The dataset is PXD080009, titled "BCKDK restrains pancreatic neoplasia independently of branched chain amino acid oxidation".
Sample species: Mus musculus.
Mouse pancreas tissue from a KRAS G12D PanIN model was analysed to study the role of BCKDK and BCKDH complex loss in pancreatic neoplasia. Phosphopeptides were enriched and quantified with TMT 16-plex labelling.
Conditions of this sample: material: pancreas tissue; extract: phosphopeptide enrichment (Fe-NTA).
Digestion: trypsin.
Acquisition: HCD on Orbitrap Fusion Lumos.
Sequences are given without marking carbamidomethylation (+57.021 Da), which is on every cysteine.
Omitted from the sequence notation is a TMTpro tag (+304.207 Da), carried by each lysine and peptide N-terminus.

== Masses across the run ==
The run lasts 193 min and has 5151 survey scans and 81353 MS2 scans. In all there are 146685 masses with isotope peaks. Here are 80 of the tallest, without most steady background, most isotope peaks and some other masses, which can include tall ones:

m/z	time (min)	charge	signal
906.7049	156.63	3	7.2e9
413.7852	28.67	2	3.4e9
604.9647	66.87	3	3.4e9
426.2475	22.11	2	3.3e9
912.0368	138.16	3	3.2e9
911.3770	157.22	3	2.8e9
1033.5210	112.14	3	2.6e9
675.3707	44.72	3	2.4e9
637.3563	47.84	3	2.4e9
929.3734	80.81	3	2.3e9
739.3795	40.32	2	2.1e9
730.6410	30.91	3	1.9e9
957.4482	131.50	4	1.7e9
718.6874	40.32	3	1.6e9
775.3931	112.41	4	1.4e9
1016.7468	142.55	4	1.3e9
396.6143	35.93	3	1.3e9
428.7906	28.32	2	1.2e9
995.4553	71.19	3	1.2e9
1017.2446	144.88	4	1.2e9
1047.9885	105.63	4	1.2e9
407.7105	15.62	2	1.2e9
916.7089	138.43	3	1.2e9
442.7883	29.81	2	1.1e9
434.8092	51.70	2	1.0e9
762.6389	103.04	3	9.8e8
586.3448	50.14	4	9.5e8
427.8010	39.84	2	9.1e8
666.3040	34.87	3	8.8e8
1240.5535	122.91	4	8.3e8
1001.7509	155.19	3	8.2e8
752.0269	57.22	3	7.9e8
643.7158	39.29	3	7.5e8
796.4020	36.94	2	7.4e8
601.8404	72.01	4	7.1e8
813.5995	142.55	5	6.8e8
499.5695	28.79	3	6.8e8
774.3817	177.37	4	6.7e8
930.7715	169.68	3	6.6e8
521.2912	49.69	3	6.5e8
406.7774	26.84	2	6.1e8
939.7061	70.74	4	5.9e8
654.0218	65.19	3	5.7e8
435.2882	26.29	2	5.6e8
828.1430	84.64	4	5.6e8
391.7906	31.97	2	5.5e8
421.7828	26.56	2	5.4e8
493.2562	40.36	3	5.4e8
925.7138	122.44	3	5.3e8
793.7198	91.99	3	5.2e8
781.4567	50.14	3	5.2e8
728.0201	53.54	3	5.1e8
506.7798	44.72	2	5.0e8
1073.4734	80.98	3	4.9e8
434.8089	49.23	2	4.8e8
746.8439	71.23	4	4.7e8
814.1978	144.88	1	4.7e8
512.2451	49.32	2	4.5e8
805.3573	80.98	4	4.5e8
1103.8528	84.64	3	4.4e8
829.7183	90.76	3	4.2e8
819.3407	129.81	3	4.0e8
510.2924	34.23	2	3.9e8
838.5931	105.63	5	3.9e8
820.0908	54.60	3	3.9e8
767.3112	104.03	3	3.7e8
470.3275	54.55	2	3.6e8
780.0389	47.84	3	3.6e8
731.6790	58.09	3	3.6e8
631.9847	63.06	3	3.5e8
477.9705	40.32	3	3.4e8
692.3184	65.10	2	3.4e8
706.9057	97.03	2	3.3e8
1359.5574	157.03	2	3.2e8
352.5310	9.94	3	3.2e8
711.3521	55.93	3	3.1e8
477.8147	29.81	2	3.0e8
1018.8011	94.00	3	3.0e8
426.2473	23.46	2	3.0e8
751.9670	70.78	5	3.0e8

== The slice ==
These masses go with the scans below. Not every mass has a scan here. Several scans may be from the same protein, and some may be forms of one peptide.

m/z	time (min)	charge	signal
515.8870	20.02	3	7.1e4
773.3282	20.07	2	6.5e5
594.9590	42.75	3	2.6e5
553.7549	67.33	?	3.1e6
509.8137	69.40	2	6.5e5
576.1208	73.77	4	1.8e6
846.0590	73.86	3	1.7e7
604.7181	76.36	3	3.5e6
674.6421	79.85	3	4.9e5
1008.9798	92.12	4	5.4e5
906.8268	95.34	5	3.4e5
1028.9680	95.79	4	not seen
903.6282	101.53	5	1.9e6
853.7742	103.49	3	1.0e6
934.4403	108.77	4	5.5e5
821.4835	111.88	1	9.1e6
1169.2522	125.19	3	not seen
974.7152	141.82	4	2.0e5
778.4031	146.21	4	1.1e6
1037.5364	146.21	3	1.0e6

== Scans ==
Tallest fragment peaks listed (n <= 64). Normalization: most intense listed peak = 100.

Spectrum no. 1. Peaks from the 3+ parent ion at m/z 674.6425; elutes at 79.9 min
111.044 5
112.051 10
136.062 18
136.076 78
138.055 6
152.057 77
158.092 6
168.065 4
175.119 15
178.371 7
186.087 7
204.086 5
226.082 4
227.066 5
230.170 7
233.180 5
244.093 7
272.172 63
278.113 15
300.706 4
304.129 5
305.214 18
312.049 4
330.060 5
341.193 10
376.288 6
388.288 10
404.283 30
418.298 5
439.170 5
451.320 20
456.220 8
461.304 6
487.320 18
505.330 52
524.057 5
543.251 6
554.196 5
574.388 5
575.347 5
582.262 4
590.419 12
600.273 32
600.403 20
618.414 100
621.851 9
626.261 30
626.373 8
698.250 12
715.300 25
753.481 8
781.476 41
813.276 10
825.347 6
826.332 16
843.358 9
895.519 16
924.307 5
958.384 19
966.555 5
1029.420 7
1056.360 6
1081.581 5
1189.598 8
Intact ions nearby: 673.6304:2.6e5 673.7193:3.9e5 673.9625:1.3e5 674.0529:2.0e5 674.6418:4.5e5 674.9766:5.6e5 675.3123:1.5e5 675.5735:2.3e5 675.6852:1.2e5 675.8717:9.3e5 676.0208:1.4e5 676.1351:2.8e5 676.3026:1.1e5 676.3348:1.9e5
Assignment: VTLYNADQDGSDS[Phospho]PR
Chance of being right: 99%
Fragment annotation:
136.08 → Y immonium
158.09 → y1-NH3+
175.12 → y1+
186.09 → int. NA
244.09 → int. DQ
272.17 → y2+
278.11 → int. YN
305.21 → intact tag
341.19 → y3-H3PO4+
376.29 → a1+
404.28 → b1+
439.17 → y3+
456.22 → y4-H3PO4+
487.32 → b2-H2O+
505.33 → b2+
543.25 → y5-H3PO4+
554.20 → y4+
590.42 → a3+
600.27 → y6-H3PO4+
600.40 → b3-H2O+
618.41 → b3+
698.25 → y6+
715.30 → y7-H3PO4+
753.48 → a4+
781.48 → b4+
813.28 → y7+
843.36 → y8-H3PO4+
895.52 → b5+
924.31 → y8-NH3+
958.38 → y9-H3PO4+
966.56 → b6+
1029.42 → y10-H3PO4+
1056.36 → y9+
1081.58 → b7+

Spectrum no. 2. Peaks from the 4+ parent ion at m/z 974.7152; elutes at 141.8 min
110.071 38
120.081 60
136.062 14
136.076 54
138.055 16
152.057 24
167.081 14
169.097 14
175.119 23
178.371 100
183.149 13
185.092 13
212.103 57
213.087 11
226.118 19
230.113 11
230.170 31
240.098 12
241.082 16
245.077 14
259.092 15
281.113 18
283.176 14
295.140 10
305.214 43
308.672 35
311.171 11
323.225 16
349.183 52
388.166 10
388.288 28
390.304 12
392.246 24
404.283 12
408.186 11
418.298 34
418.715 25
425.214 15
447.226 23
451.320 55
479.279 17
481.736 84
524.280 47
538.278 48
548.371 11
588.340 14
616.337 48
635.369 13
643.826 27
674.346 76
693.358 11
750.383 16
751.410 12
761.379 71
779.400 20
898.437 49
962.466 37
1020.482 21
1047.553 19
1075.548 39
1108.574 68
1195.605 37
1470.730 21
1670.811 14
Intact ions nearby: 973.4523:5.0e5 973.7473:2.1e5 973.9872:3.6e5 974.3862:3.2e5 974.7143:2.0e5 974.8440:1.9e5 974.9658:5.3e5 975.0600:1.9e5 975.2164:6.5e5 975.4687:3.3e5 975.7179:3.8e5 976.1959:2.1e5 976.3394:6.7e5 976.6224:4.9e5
Assignment: SSHYGGS[Phospho]LPNVNQIGCGLAEFQSPLHSPLDSSR
Chance of being right: 99%
Fragment annotation:
110.07 → H immonium
120.08 → F immonium
136.08 → Y immonium
167.08 → int. SP-H2O
175.12 → y1+
185.09 → int. SP
212.10 → int. PN
305.21 → intact tag
308.67 → b3++
311.17 → int. PNV
349.18 → y3+
388.17 → int. IGCG
392.25 → b1+
418.72 → b5++
425.21 → int. PNVN
447.23 → b6++
479.28 → b2+
481.74 → b7-H3PO4++
538.28 → b8-H3PO4++
588.34 → a3+
616.34 → b3+
643.83 → b10-H3PO4++
674.35 → y6+
693.36 → b11-H3PO4++
750.38 → b12-H3PO4++
751.41 → a4+
761.38 → y7+
779.40 → b4+
898.44 → y8+
962.47 → b7-H3PO4+
1020.48 → y19-H2O++
1075.55 → b8-H3PO4+
1108.57 → y10+
1195.61 → y11+
1470.73 → y13+
1670.81 → y15+

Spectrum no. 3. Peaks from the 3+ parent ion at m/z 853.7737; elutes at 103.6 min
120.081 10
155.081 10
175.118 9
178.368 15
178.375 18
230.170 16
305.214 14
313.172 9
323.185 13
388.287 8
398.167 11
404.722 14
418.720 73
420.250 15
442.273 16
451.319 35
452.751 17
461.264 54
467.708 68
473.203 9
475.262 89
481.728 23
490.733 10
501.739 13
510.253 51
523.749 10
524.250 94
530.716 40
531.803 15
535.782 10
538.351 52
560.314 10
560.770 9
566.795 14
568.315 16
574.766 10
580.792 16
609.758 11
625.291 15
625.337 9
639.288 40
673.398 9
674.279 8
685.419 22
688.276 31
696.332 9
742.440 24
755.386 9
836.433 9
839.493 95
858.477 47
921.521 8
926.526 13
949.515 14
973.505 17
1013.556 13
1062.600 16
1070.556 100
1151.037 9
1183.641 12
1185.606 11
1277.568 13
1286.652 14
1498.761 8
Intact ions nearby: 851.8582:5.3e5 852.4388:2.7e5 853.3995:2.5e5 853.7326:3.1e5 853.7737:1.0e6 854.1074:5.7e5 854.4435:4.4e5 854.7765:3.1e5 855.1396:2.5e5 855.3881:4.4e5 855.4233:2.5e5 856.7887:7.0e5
Assignment: HGS[Phospho]GPNIILTGDSSPGFSK
Chance of being right: 99%
Fragment annotation:
120.08 → F immonium
155.08 → int. GP
305.21 → intact tag
313.17 → b4-H3PO4++
418.72 → b6-H3PO4++
420.25 → y5++
442.27 → b1+
451.32 → y1+
467.71 → b6++
475.26 → b7-H3PO4++
524.25 → b7++
531.80 → b8-H3PO4++
538.35 → y2+
568.32 → b3-H3PO4+
580.79 → b8++
625.34 → b4-H3PO4+
685.42 → y3+
742.44 → y4+
836.43 → b6-H3PO4+
839.49 → y5+
926.53 → y6+
949.52 → b7-H3PO4+
1013.56 → y7+
1062.60 → b8-H3PO4+
1185.61 → y9+
1286.65 → y10+

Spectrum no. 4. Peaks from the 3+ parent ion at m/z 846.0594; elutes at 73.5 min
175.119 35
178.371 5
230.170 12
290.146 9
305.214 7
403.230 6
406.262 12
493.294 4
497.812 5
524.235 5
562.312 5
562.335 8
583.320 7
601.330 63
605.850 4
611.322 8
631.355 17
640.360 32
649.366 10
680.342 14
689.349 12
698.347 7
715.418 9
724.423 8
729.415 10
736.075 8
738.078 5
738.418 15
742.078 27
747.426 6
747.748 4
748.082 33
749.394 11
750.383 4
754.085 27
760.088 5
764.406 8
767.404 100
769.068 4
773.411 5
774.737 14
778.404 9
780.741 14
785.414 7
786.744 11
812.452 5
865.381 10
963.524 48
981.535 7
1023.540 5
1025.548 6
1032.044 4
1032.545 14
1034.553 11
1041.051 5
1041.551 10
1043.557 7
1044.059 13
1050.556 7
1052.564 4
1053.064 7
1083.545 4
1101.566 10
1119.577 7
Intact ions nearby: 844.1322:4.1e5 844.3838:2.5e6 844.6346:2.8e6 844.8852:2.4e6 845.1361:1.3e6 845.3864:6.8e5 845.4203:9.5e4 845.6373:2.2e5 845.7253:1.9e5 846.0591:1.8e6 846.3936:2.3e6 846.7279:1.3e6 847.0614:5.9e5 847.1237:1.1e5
Assignment: TSS[Phospho]KESS[Phospho]PVPS[Phospho]PTLDR
Chance of being right: 70%
Also possible: TSS[Phospho]KES[Phospho]SPVPS[Phospho]PTLDR (20%); TS[Phospho]SKESS[Phospho]PVPS[Phospho]PTLDR (5%)
Fragment annotation for the first candidate:
175.12 → y1+
290.15 → y2+
305.21 → intact tag
403.23 → y3+
406.26 → b1+
493.29 → b2+
497.81 → b4-H3PO4++
562.31 → b3-H3PO4+
562.34 → b5-H3PO4++
583.32 → y5-H2O+
601.33 → y5+
605.85 → b6-H3PO4++
611.32 → b5++
689.35 → b7-H3PO4++
767.40 → y7-H3PO4+
865.38 → y7+
963.52 → y9-H3PO4+

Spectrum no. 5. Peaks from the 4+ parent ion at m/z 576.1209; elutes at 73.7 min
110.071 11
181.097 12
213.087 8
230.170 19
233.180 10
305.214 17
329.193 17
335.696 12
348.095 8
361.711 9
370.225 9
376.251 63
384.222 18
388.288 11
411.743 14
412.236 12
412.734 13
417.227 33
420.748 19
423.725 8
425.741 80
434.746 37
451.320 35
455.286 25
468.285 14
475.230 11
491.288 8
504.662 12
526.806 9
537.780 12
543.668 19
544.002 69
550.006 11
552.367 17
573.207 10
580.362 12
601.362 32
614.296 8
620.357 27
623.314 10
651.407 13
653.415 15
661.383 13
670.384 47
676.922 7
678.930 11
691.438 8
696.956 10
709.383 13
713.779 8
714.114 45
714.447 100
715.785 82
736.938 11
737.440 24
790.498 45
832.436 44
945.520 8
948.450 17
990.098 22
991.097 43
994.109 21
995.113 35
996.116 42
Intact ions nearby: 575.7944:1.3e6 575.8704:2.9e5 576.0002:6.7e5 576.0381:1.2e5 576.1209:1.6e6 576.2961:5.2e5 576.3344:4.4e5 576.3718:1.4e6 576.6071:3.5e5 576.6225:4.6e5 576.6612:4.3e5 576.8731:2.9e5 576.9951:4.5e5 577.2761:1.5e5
Assignment: GKDIGKPIEK
Chance of being right: 90%
Fragment annotation:
305.21 → intact tag
451.32 → y1+
455.29 → b3++
504.66 → b6+++
580.36 → y2+
696.96 → y7++
790.50 → y4+

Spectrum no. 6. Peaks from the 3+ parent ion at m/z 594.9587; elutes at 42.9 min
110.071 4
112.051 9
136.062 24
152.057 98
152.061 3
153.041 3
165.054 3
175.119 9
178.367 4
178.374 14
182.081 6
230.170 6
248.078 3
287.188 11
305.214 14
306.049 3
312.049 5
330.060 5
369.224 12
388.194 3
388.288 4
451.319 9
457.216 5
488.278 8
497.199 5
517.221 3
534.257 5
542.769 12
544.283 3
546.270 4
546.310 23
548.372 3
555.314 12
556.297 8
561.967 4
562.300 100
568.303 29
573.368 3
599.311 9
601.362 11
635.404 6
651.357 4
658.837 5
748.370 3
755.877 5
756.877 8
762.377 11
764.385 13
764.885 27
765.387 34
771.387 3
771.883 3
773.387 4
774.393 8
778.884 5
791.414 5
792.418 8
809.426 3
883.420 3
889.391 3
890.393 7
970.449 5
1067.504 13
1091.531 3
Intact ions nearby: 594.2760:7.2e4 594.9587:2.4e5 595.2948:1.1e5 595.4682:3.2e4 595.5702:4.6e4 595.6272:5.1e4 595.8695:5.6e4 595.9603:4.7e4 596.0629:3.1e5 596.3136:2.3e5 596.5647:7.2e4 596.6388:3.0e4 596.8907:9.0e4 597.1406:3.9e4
Assignment: NS[Phospho]LPSSCQRPPR
Chance of being right: 99%
Fragment annotation:
175.12 → y1+
305.21 → intact tag
369.22 → y3+
488.28 → b2-H3PO4+
534.26 → y9-NH3++
542.77 → y9++
562.30 → precursor-H3PO4+++
599.31 → y10++
601.36 → b3-H3PO4+
658.84 → b9-H3PO4++
883.42 → b5+
970.45 → b6+
1067.50 → y9-NH3+

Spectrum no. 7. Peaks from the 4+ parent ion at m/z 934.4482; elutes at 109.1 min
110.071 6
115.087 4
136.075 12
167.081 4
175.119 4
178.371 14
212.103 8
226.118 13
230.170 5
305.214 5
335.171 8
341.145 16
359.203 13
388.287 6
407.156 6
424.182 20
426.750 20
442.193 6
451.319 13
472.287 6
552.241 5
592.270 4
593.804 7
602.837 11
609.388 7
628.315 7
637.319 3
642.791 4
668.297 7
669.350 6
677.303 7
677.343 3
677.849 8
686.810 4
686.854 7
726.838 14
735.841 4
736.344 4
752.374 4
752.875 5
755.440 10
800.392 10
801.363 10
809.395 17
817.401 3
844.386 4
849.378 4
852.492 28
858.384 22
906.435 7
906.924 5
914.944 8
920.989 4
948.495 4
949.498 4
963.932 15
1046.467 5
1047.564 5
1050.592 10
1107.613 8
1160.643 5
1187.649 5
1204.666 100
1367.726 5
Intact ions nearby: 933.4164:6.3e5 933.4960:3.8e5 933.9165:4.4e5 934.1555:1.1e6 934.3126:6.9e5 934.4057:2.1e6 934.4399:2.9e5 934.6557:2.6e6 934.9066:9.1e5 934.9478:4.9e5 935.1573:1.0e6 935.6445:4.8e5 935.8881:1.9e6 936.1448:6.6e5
Assignment: TSSDS[Phospho]ALHTSVMNPNPQDTYPGPTPPSVLPSR
Chance of being right: 30%
Also possible: TS[Phospho]SDSALHTSVMNPNPQDTYPGPTPPSVLPSR (30%); TSS[Phospho]DSALHTSVMNPNPQDTYPGPTPPSVLPSR (25%); T[Phospho]SSDSALHTSVMNPNPQDTYPGPTPPSVLPSR (10%)
Fragment annotation for the first candidate:
110.07 → H immonium
136.08 → Y immonium
175.12 → y1+
212.10 → int. NP
226.12 → int. PQ
305.21 → intact tag
341.15 → int. PQD
359.20 → y3+
426.75 → y8++
442.19 → int. PQDT
472.29 → y4+
552.24 → int. PNPQD
592.27 → b8++
593.80 → b9-H3PO4++
602.84 → y12++
637.32 → b10-H3PO4++
642.79 → b9++
677.30 → b10-H2O++
677.34 → b4-H2O+
686.85 → b11-H3PO4++
726.84 → b11-H2O++
735.84 → b11++
736.34 → b11++ isotope
752.37 → b12-H3PO4++
752.88 → b12-H3PO4++ isotope
755.44 → y7+
801.36 → b12++
809.40 → b13-H3PO4++
849.38 → b13-H2O++
852.49 → y8+
858.38 → b13++
914.94 → b15-H3PO4++
948.50 → b7-H3PO4+
949.50 → b7-H3PO4+ isotope
963.93 → b15++
1046.47 → b7+
1050.59 → y10+
1107.61 → y11+
1187.65 → y12-NH3+
1204.67 → y12+
1367.73 → y13+

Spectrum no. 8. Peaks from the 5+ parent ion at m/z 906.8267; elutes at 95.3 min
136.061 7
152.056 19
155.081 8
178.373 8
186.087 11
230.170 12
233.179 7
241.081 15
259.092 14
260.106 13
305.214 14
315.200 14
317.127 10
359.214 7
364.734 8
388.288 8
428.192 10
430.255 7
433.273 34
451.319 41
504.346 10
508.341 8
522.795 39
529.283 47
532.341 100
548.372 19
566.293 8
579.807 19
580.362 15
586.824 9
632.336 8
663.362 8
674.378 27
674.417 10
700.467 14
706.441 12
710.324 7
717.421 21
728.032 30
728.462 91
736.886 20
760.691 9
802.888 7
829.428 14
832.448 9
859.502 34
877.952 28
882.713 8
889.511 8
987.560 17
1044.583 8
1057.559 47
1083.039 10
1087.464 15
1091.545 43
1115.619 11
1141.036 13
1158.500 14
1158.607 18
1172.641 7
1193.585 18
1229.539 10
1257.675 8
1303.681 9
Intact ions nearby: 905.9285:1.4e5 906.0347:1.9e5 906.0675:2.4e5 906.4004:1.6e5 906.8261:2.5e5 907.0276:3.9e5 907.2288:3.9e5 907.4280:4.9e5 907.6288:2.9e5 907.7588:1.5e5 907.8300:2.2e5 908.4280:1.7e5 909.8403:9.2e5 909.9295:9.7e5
Assignment: QVPVMQGAGMQGASM[Oxidation]QGGSQPGGFS[Phospho]PGQSQVTPQDHEK
Chance of being right: 85%
Also possible: QVPVMQGAGM[Oxidation]QGASMQGGSQPGGFS[Phospho]PGQSQVTPQDHEK (5%)
Fragment annotation for the first candidate:
155.08 → int. PG
186.09 → int. QG
260.11 → int. MQ
305.21 → intact tag
317.13 → int. MQG
359.21 → y3++
433.27 → b1+
451.32 → y1+
504.35 → a2+
529.28 → y6++
532.34 → b2+
579.81 → y7++
580.36 → y2+
700.47 → a4+
717.42 → y3+
728.46 → b4+
736.89 → y10++
760.69 → y18+++
829.43 → y12++
832.45 → y4+
859.50 → b5+
877.95 → y13++
987.56 → b6+
1044.58 → b7+
1057.56 → y6+
1091.55 → y18-H3PO4++
1115.62 → b8+
1158.61 → y7+
1172.64 → b9+
1257.68 → y8+
1303.68 → b10+

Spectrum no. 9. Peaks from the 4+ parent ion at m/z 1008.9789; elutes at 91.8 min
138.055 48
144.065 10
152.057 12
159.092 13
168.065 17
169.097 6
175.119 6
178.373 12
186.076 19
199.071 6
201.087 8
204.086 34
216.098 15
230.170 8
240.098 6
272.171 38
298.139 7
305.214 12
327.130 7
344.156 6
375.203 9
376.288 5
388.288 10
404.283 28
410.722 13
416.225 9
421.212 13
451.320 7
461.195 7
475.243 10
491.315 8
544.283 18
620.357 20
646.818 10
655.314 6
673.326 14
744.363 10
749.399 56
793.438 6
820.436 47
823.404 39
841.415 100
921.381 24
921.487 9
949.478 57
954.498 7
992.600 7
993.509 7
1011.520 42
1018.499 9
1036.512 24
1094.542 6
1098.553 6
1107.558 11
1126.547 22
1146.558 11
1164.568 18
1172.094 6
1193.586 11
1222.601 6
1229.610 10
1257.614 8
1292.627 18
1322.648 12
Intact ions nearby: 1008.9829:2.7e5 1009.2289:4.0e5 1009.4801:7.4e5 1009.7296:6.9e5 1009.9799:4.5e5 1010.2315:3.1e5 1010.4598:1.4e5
Assignment: VSEEAESQQWDTSKGDQVS[Phospho]QNGLPAEQGSPR
Chance of being right: 98%
Fragment annotation:
159.09 → W immonium
169.10 → int. PA
175.12 → y1+
201.09 → int. EA
216.10 → int. SQ
272.17 → y2+
298.14 → int. PAE
305.21 → intact tag
344.16 → int. SQQ
376.29 → a1+
404.28 → b1+
416.23 → y4+
421.21 → y8++
491.32 → b2+
544.28 → y5+
620.36 → b3+
655.31 → y6-H2O+
673.33 → y6+
744.36 → y7+
749.40 → b4+
820.44 → b5+
823.40 → y8-H2O+
841.42 → y8+
921.49 → a6+
949.48 → b6+
954.50 → y9+
993.51 → y10-H2O+
1011.52 → y10+
1018.50 → b7-H2O+
1036.51 → b7+
1098.55 → b14-H2O++
1107.56 → b14++
1126.55 → y18++
1146.56 → b8-H2O+
1164.57 → b8+
1193.59 → b16++
1257.61 → b17++
1292.63 → b9+
1322.65 → y13-H3PO4+

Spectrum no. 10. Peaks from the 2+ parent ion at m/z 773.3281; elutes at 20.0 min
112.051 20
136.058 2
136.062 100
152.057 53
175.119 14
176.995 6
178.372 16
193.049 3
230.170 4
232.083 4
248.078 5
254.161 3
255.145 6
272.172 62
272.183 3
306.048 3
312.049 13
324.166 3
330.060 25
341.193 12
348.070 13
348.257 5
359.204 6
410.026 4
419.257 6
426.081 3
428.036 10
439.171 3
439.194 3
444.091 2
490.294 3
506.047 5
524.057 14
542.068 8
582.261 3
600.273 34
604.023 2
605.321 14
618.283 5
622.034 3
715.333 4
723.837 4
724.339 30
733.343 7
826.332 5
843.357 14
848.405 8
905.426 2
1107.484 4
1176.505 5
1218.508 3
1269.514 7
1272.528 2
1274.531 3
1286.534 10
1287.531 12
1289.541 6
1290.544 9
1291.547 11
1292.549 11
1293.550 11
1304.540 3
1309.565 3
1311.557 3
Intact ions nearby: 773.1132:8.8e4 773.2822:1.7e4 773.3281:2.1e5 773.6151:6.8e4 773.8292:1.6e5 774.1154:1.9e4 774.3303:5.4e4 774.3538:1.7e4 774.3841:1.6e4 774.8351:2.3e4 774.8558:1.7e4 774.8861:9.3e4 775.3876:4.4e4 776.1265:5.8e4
Relative to scan 1, the neutral mass is about 476.26 Da lighter. The peaks in common include that scan's y1+, y2+ and y3+. Moved by the same mass: that scan's b5+ to 419.26 (b1+ here), b6+ to 490.29 (b2+ here), b7+ to 605.32 (b3+ here).
Assignment: NADQDGSDS[Phospho]PR
Chance of being right: 99%
Fragment annotation:
175.12 → y1+
254.16 → y2-H2O+
255.15 → y2-NH3+
272.17 → y2+
341.19 → y3-H3PO4+
419.26 → b1+
439.17 → y3+
490.29 → b2+
600.27 → y6-H3PO4+
605.32 → b3+
724.34 → precursor-H3PO4++
843.36 → y8-H3PO4+
848.41 → b5+
905.43 → b6+
1107.48 → b8+
1176.51 → b9-H3PO4+

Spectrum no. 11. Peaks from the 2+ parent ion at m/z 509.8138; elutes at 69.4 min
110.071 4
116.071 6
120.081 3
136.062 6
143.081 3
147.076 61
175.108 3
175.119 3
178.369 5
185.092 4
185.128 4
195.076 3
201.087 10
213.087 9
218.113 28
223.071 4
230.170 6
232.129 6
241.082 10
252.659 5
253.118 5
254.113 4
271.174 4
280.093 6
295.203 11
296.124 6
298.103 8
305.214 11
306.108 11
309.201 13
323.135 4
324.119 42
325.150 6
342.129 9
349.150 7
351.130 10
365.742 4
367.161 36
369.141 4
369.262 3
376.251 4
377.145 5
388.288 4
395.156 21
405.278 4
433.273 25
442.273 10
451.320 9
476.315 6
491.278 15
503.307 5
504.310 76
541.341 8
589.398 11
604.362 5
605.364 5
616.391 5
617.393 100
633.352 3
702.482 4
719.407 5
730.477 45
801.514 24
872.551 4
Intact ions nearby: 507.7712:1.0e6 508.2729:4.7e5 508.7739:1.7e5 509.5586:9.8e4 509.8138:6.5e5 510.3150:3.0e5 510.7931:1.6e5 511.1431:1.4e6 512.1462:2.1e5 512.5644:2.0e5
Assignment: QAILAAQ
Chance of being right: 98%
Fragment annotation:
143.08 → int. AA
147.08 → y1+
185.13 → int. AI
201.09 → y2-NH3+
218.11 → y2+
305.21 → intact tag
405.28 → a1+
433.27 → b1+
476.32 → a2+
504.31 → b2+
589.40 → a3+
617.39 → b3+
702.48 → a4+
730.48 → b4+
801.51 → b5+
872.55 → b6+

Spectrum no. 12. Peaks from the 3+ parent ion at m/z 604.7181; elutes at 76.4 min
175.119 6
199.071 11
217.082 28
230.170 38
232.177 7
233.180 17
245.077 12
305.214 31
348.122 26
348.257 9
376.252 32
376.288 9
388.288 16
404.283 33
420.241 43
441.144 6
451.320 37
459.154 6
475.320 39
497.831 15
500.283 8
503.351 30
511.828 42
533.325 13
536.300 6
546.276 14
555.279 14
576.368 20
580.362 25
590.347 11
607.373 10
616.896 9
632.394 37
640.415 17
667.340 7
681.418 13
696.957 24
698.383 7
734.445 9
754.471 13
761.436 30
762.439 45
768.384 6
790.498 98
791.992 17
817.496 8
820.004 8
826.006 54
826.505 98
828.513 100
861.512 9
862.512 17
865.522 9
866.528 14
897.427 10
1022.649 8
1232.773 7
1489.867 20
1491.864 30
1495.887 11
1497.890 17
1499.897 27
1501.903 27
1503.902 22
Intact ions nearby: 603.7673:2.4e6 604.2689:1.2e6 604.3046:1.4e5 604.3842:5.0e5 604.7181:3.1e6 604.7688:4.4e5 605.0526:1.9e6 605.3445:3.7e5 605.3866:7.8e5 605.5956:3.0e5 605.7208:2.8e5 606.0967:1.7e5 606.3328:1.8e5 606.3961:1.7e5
Compared with scan 5, the neutral mass is about 489.32 Da lighter. The peaks in common include that scan's y1+, y2+, y4+ and y7++.
Assignment: DIGKPIEK
Chance of being right: 99%
Fragment annotation:
305.21 → intact tag
420.24 → b1+
451.32 → y1+
511.83 → b4++
533.33 → b2+
580.36 → y2+
590.35 → b3+
616.90 → b6++
640.42 → y6++
681.42 → b7++
696.96 → y7++
790.50 → y4+
1022.65 → b4+

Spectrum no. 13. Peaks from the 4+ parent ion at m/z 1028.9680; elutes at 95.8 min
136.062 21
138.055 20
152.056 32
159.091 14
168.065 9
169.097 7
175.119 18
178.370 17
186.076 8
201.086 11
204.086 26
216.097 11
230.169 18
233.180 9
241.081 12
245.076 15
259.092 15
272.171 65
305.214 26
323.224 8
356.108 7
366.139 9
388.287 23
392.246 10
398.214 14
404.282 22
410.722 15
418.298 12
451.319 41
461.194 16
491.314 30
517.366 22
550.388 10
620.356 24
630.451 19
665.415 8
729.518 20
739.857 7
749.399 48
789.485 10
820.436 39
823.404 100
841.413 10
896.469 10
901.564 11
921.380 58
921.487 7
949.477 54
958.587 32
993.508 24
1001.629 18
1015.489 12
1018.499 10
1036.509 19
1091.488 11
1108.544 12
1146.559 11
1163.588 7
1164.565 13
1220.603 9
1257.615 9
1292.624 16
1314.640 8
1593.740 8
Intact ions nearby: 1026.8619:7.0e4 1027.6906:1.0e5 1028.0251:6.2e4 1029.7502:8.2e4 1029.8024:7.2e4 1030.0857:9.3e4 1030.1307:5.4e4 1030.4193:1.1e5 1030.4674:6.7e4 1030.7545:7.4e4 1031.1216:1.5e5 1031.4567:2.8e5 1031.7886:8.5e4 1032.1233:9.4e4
Compared with scan 9, the neutral mass is about 79.96 Da heavier. The peaks in common include that scan's b5+, b6+, b7+, b8+, b9+, b17++, y1+ and y2+. Shifted by that mass, divided by the ion's charge: that scan's y8+ to 921.38, y8++ to 461.19, y10+ to 1091.49.
Assignment: VSEEAESQQWDTSKGDQVS[Phospho]QNGLPAEQGS[Phospho]PR
Chance of being right: 85%
Also possible: VSEEAESQQWDTS[Phospho]KGDQVSQNGLPAEQGS[Phospho]PR (10%)
Fragment annotation for the first candidate:
159.09 → W immonium
169.10 → int. PA
175.12 → y1+
201.09 → int. EA
216.10 → int. SQ
241.08 → int. EE-H2O
259.09 → int. EE
272.17 → y2+
305.21 → intact tag
398.21 → y4-H3PO4+
404.28 → b1+
461.19 → y8++
491.31 → b2+
620.36 → b3+
749.40 → b4+
820.44 → b5+
823.40 → y8-H3PO4+
921.38 → y8+
921.49 → a6+
949.48 → b6+
993.51 → y10-H3PO4+
1018.50 → b7-H2O+
1036.51 → b7+
1091.49 → y10+
1146.56 → b8-H2O+
1164.57 → b8+
1257.62 → b17++
1292.62 → b9+
1593.74 → b11+

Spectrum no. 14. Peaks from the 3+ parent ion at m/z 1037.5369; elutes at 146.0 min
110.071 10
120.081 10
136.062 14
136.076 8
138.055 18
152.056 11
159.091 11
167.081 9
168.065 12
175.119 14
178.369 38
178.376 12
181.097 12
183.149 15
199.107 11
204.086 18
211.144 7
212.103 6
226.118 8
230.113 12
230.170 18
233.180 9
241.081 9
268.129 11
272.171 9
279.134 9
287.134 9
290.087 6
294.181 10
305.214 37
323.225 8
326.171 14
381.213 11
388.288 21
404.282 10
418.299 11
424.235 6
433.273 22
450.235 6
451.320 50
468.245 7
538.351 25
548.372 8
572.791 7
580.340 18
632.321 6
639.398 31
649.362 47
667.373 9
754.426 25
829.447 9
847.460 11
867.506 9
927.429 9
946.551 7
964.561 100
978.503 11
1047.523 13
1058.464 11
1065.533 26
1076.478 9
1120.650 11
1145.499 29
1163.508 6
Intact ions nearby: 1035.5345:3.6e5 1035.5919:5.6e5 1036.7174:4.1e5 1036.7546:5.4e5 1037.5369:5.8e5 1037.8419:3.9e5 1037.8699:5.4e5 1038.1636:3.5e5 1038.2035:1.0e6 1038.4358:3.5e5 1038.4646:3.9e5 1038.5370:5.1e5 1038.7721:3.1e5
Assignment: QFS[Phospho]PTMSPTLSSITQGVPLDTSK
Chance of being right: 98%
Fragment annotation:
120.08 → F immonium
181.10 → int. PT-H2O
183.15 → int. PL-CO
199.11 → int. PT
211.14 → int. PL
212.10 → int. TQ-H2O
230.11 → int. TQ
287.13 → int. TQG
305.21 → intact tag
326.17 → int. PLD
433.27 → b1+
451.32 → y1+
538.35 → y2+
580.34 → b2+
639.40 → y3+
649.36 → b3-H3PO4+
754.43 → y4+
847.46 → b5-H3PO4+
867.51 → y5+
927.43 → b5-H2O+
946.55 → y6-H2O+
964.56 → y6+
978.50 → b6-H3PO4+
1058.46 → b6-H2O+
1065.53 → b7-H3PO4+
1076.48 → b6+
1120.65 → y8+
1145.50 → b7-H2O+
1163.51 → b7+

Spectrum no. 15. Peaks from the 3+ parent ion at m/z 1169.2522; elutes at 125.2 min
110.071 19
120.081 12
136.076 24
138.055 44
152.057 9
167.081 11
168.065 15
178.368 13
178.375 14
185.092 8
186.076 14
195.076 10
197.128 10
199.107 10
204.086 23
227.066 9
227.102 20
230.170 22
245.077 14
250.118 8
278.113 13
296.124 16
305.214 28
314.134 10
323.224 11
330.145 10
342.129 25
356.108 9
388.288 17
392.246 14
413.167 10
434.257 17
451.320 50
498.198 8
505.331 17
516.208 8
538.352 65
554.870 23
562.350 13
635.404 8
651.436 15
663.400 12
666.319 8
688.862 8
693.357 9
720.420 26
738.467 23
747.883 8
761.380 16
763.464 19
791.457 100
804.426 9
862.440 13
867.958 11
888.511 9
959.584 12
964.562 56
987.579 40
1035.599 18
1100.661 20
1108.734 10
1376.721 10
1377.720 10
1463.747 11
Assignment: SLGTGAPVIES[Phospho]PYGESISPEDAPESISK
Chance of being right: 90%
Also possible: SLGTGAPVIESPYGES[Phospho]ISPEDAPESISK (5%)
Fragment annotation for the first candidate:
136.08 → Y immonium
167.08 → int. SP-H2O
185.09 → int. SP
197.13 → int. PV
199.11 → int. PE-CO
227.07 → int. ED-H2O
227.10 → int. PE
245.08 → int. ED
296.12 → int. SPE-H2O
305.21 → intact tag
314.13 → int. SPE
342.13 → int. PED
392.25 → b1+
413.17 → int. PEDA
434.26 → y5++
451.32 → y1+
505.33 → b2+
538.35 → y2+
562.35 → b3+
635.40 → a4+
651.44 → y3+
663.40 → b4+
688.86 → y10++
720.42 → b5+
738.47 → y4+
763.46 → a6+
791.46 → b6+
888.51 → b7+
959.58 → a8+
964.56 → y6+
987.58 → b8+
1035.60 → y7+
1100.66 → b9+
1376.72 → y10+
1377.72 → y10+ isotope
1463.75 → y11+

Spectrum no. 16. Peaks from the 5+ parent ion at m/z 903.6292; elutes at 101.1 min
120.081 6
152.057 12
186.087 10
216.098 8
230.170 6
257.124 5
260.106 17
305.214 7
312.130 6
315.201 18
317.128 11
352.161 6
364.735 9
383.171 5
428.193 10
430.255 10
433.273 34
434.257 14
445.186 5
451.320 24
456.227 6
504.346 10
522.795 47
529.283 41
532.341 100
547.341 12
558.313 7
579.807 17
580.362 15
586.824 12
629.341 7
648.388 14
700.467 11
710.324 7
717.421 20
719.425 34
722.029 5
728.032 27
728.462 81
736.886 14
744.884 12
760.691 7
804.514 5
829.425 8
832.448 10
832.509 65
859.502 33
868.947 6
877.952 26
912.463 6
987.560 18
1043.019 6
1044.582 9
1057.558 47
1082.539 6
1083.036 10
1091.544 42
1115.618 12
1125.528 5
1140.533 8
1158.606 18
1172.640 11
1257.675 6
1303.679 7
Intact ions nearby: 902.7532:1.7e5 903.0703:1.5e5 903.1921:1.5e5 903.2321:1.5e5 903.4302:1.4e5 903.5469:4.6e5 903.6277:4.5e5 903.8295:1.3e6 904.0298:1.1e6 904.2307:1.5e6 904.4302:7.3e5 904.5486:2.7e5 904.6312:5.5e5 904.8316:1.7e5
Against scan 8, the neutral mass is about 15.99 Da lighter. The peaks in common include scan 8's y6++, y7+, y7++, y8+, y10++, y12++, y13++ and y18+++.
Assignment: QVPVMQGAGMQGASMQGGSQPGGFS[Phospho]PGQSQVTPQDHEK
Chance of being right: 99%
Fragment annotation:
120.08 → F immonium
186.09 → int. QG
216.10 → int. SQ
257.12 → int. QGA
260.11 → int. MQ
305.21 → intact tag
317.13 → int. MQG
433.27 → b1+
451.32 → y1+
456.23 → int. PVMQ
504.35 → a2+
529.28 → y6++
532.34 → b2+
579.81 → y7++
580.36 → y2+
629.34 → y8++
700.47 → a4+
717.42 → y3+
728.46 → b4+
736.89 → y10++
760.69 → y18+++
829.43 → y12++
832.45 → y4+
859.50 → b5+
868.95 → y13-H2O++
877.95 → y13++
912.46 → y14-H3PO4++
987.56 → b6+
1043.02 → y17-H3PO4++
1044.58 → b7+
1057.56 → y6+
1091.54 → y18-H3PO4++
1115.62 → b8+
1140.53 → y18++
1158.61 → y7+
1172.64 → b9+
1257.68 → y8+
1303.68 → b10+

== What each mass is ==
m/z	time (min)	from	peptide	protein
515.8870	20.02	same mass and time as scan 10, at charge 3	NADQDGSDS[Phospho]PR	Foxj3
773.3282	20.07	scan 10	NADQDGSDS[Phospho]PR	Foxj3
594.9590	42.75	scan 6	NS[Phospho]LPSSCQRPPR	Acacb
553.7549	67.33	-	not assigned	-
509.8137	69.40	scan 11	QAILAAQ	Edf1
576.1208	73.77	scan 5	GKDIGKPIEK	Edf1
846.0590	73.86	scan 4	TSS[Phospho]KESS[Phospho]PVPS[Phospho]PTLDR (site uncertain)	Sptbn1
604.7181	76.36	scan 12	DIGKPIEK	Edf1
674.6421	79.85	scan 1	VTLYNADQDGSDS[Phospho]PR	Foxj3
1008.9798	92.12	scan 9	VSEEAESQQWDTSKGDQVS[Phospho]QNGLPAEQGSPR	Sptbn1
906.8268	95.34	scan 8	QVPVMQGAGMQGASM[Oxidation]QGGSQPGGFS[Phospho]PGQSQVTPQDHEK (site uncertain)	Cstf2
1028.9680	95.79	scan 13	VSEEAESQQWDTSKGDQVS[Phospho]QNGLPAEQGS[Phospho]PR (site uncertain)	Sptbn1
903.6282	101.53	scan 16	QVPVMQGAGMQGASMQGGSQPGGFS[Phospho]PGQSQVTPQDHEK	Cstf2
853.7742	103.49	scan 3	HGS[Phospho]GPNIILTGDSSPGFSK	Crtc2
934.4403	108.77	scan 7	TSSDS[Phospho]ALHTSVMNPNPQDTYPGPTPPSVLPSR (site uncertain)	Crtc2
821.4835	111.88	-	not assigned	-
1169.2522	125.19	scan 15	SLGTGAPVIES[Phospho]PYGESISPEDAPESISK (site uncertain)	Cstf2
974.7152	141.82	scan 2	SSHYGGS[Phospho]LPNVNQIGCGLAEFQSPLHSPLDSSR	Crtc2
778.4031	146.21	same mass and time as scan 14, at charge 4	QFS[Phospho]PTMSPTLSSITQGVPLDTSK	Crtc2
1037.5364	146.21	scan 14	QFS[Phospho]PTMSPTLSSITQGVPLDTSK	Crtc2

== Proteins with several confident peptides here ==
- Scans 1 and 10: 2 peptides of Forkhead box protein J3 (Foxj3, Q8BUR3). These scans cover residues 211-225 of its 623 residues.
- Scans 2, 3, 7 and 14: 4 peptides of CREB-regulated transcription coactivator 2 (Crtc2, Q3U182). These scans cover residues 64-96, 169-200, 455-477 and 610-628 of its 692 residues.
- Scans 4, 9 and 13: 2 peptides of Spectrin beta chain, non-erythrocytic 1 (Sptbn1, Q62261). These scans cover residues 2109-2139 and 2158-2173 of its 2363 residues.
- Scans 5, 11 and 12: 3 peptides of Endothelial differentiation-related factor 1 (Edf1, Q9JMG1). These scans cover residues 26-32 and 134-143 of its 148 residues.
- Scans 8, 15 and 16: 2 peptides of Cleavage stimulation factor subunit 2 (Cstf2, Q8BIQ5). These scans cover residues 103-130 and 503-540 of its 580 residues.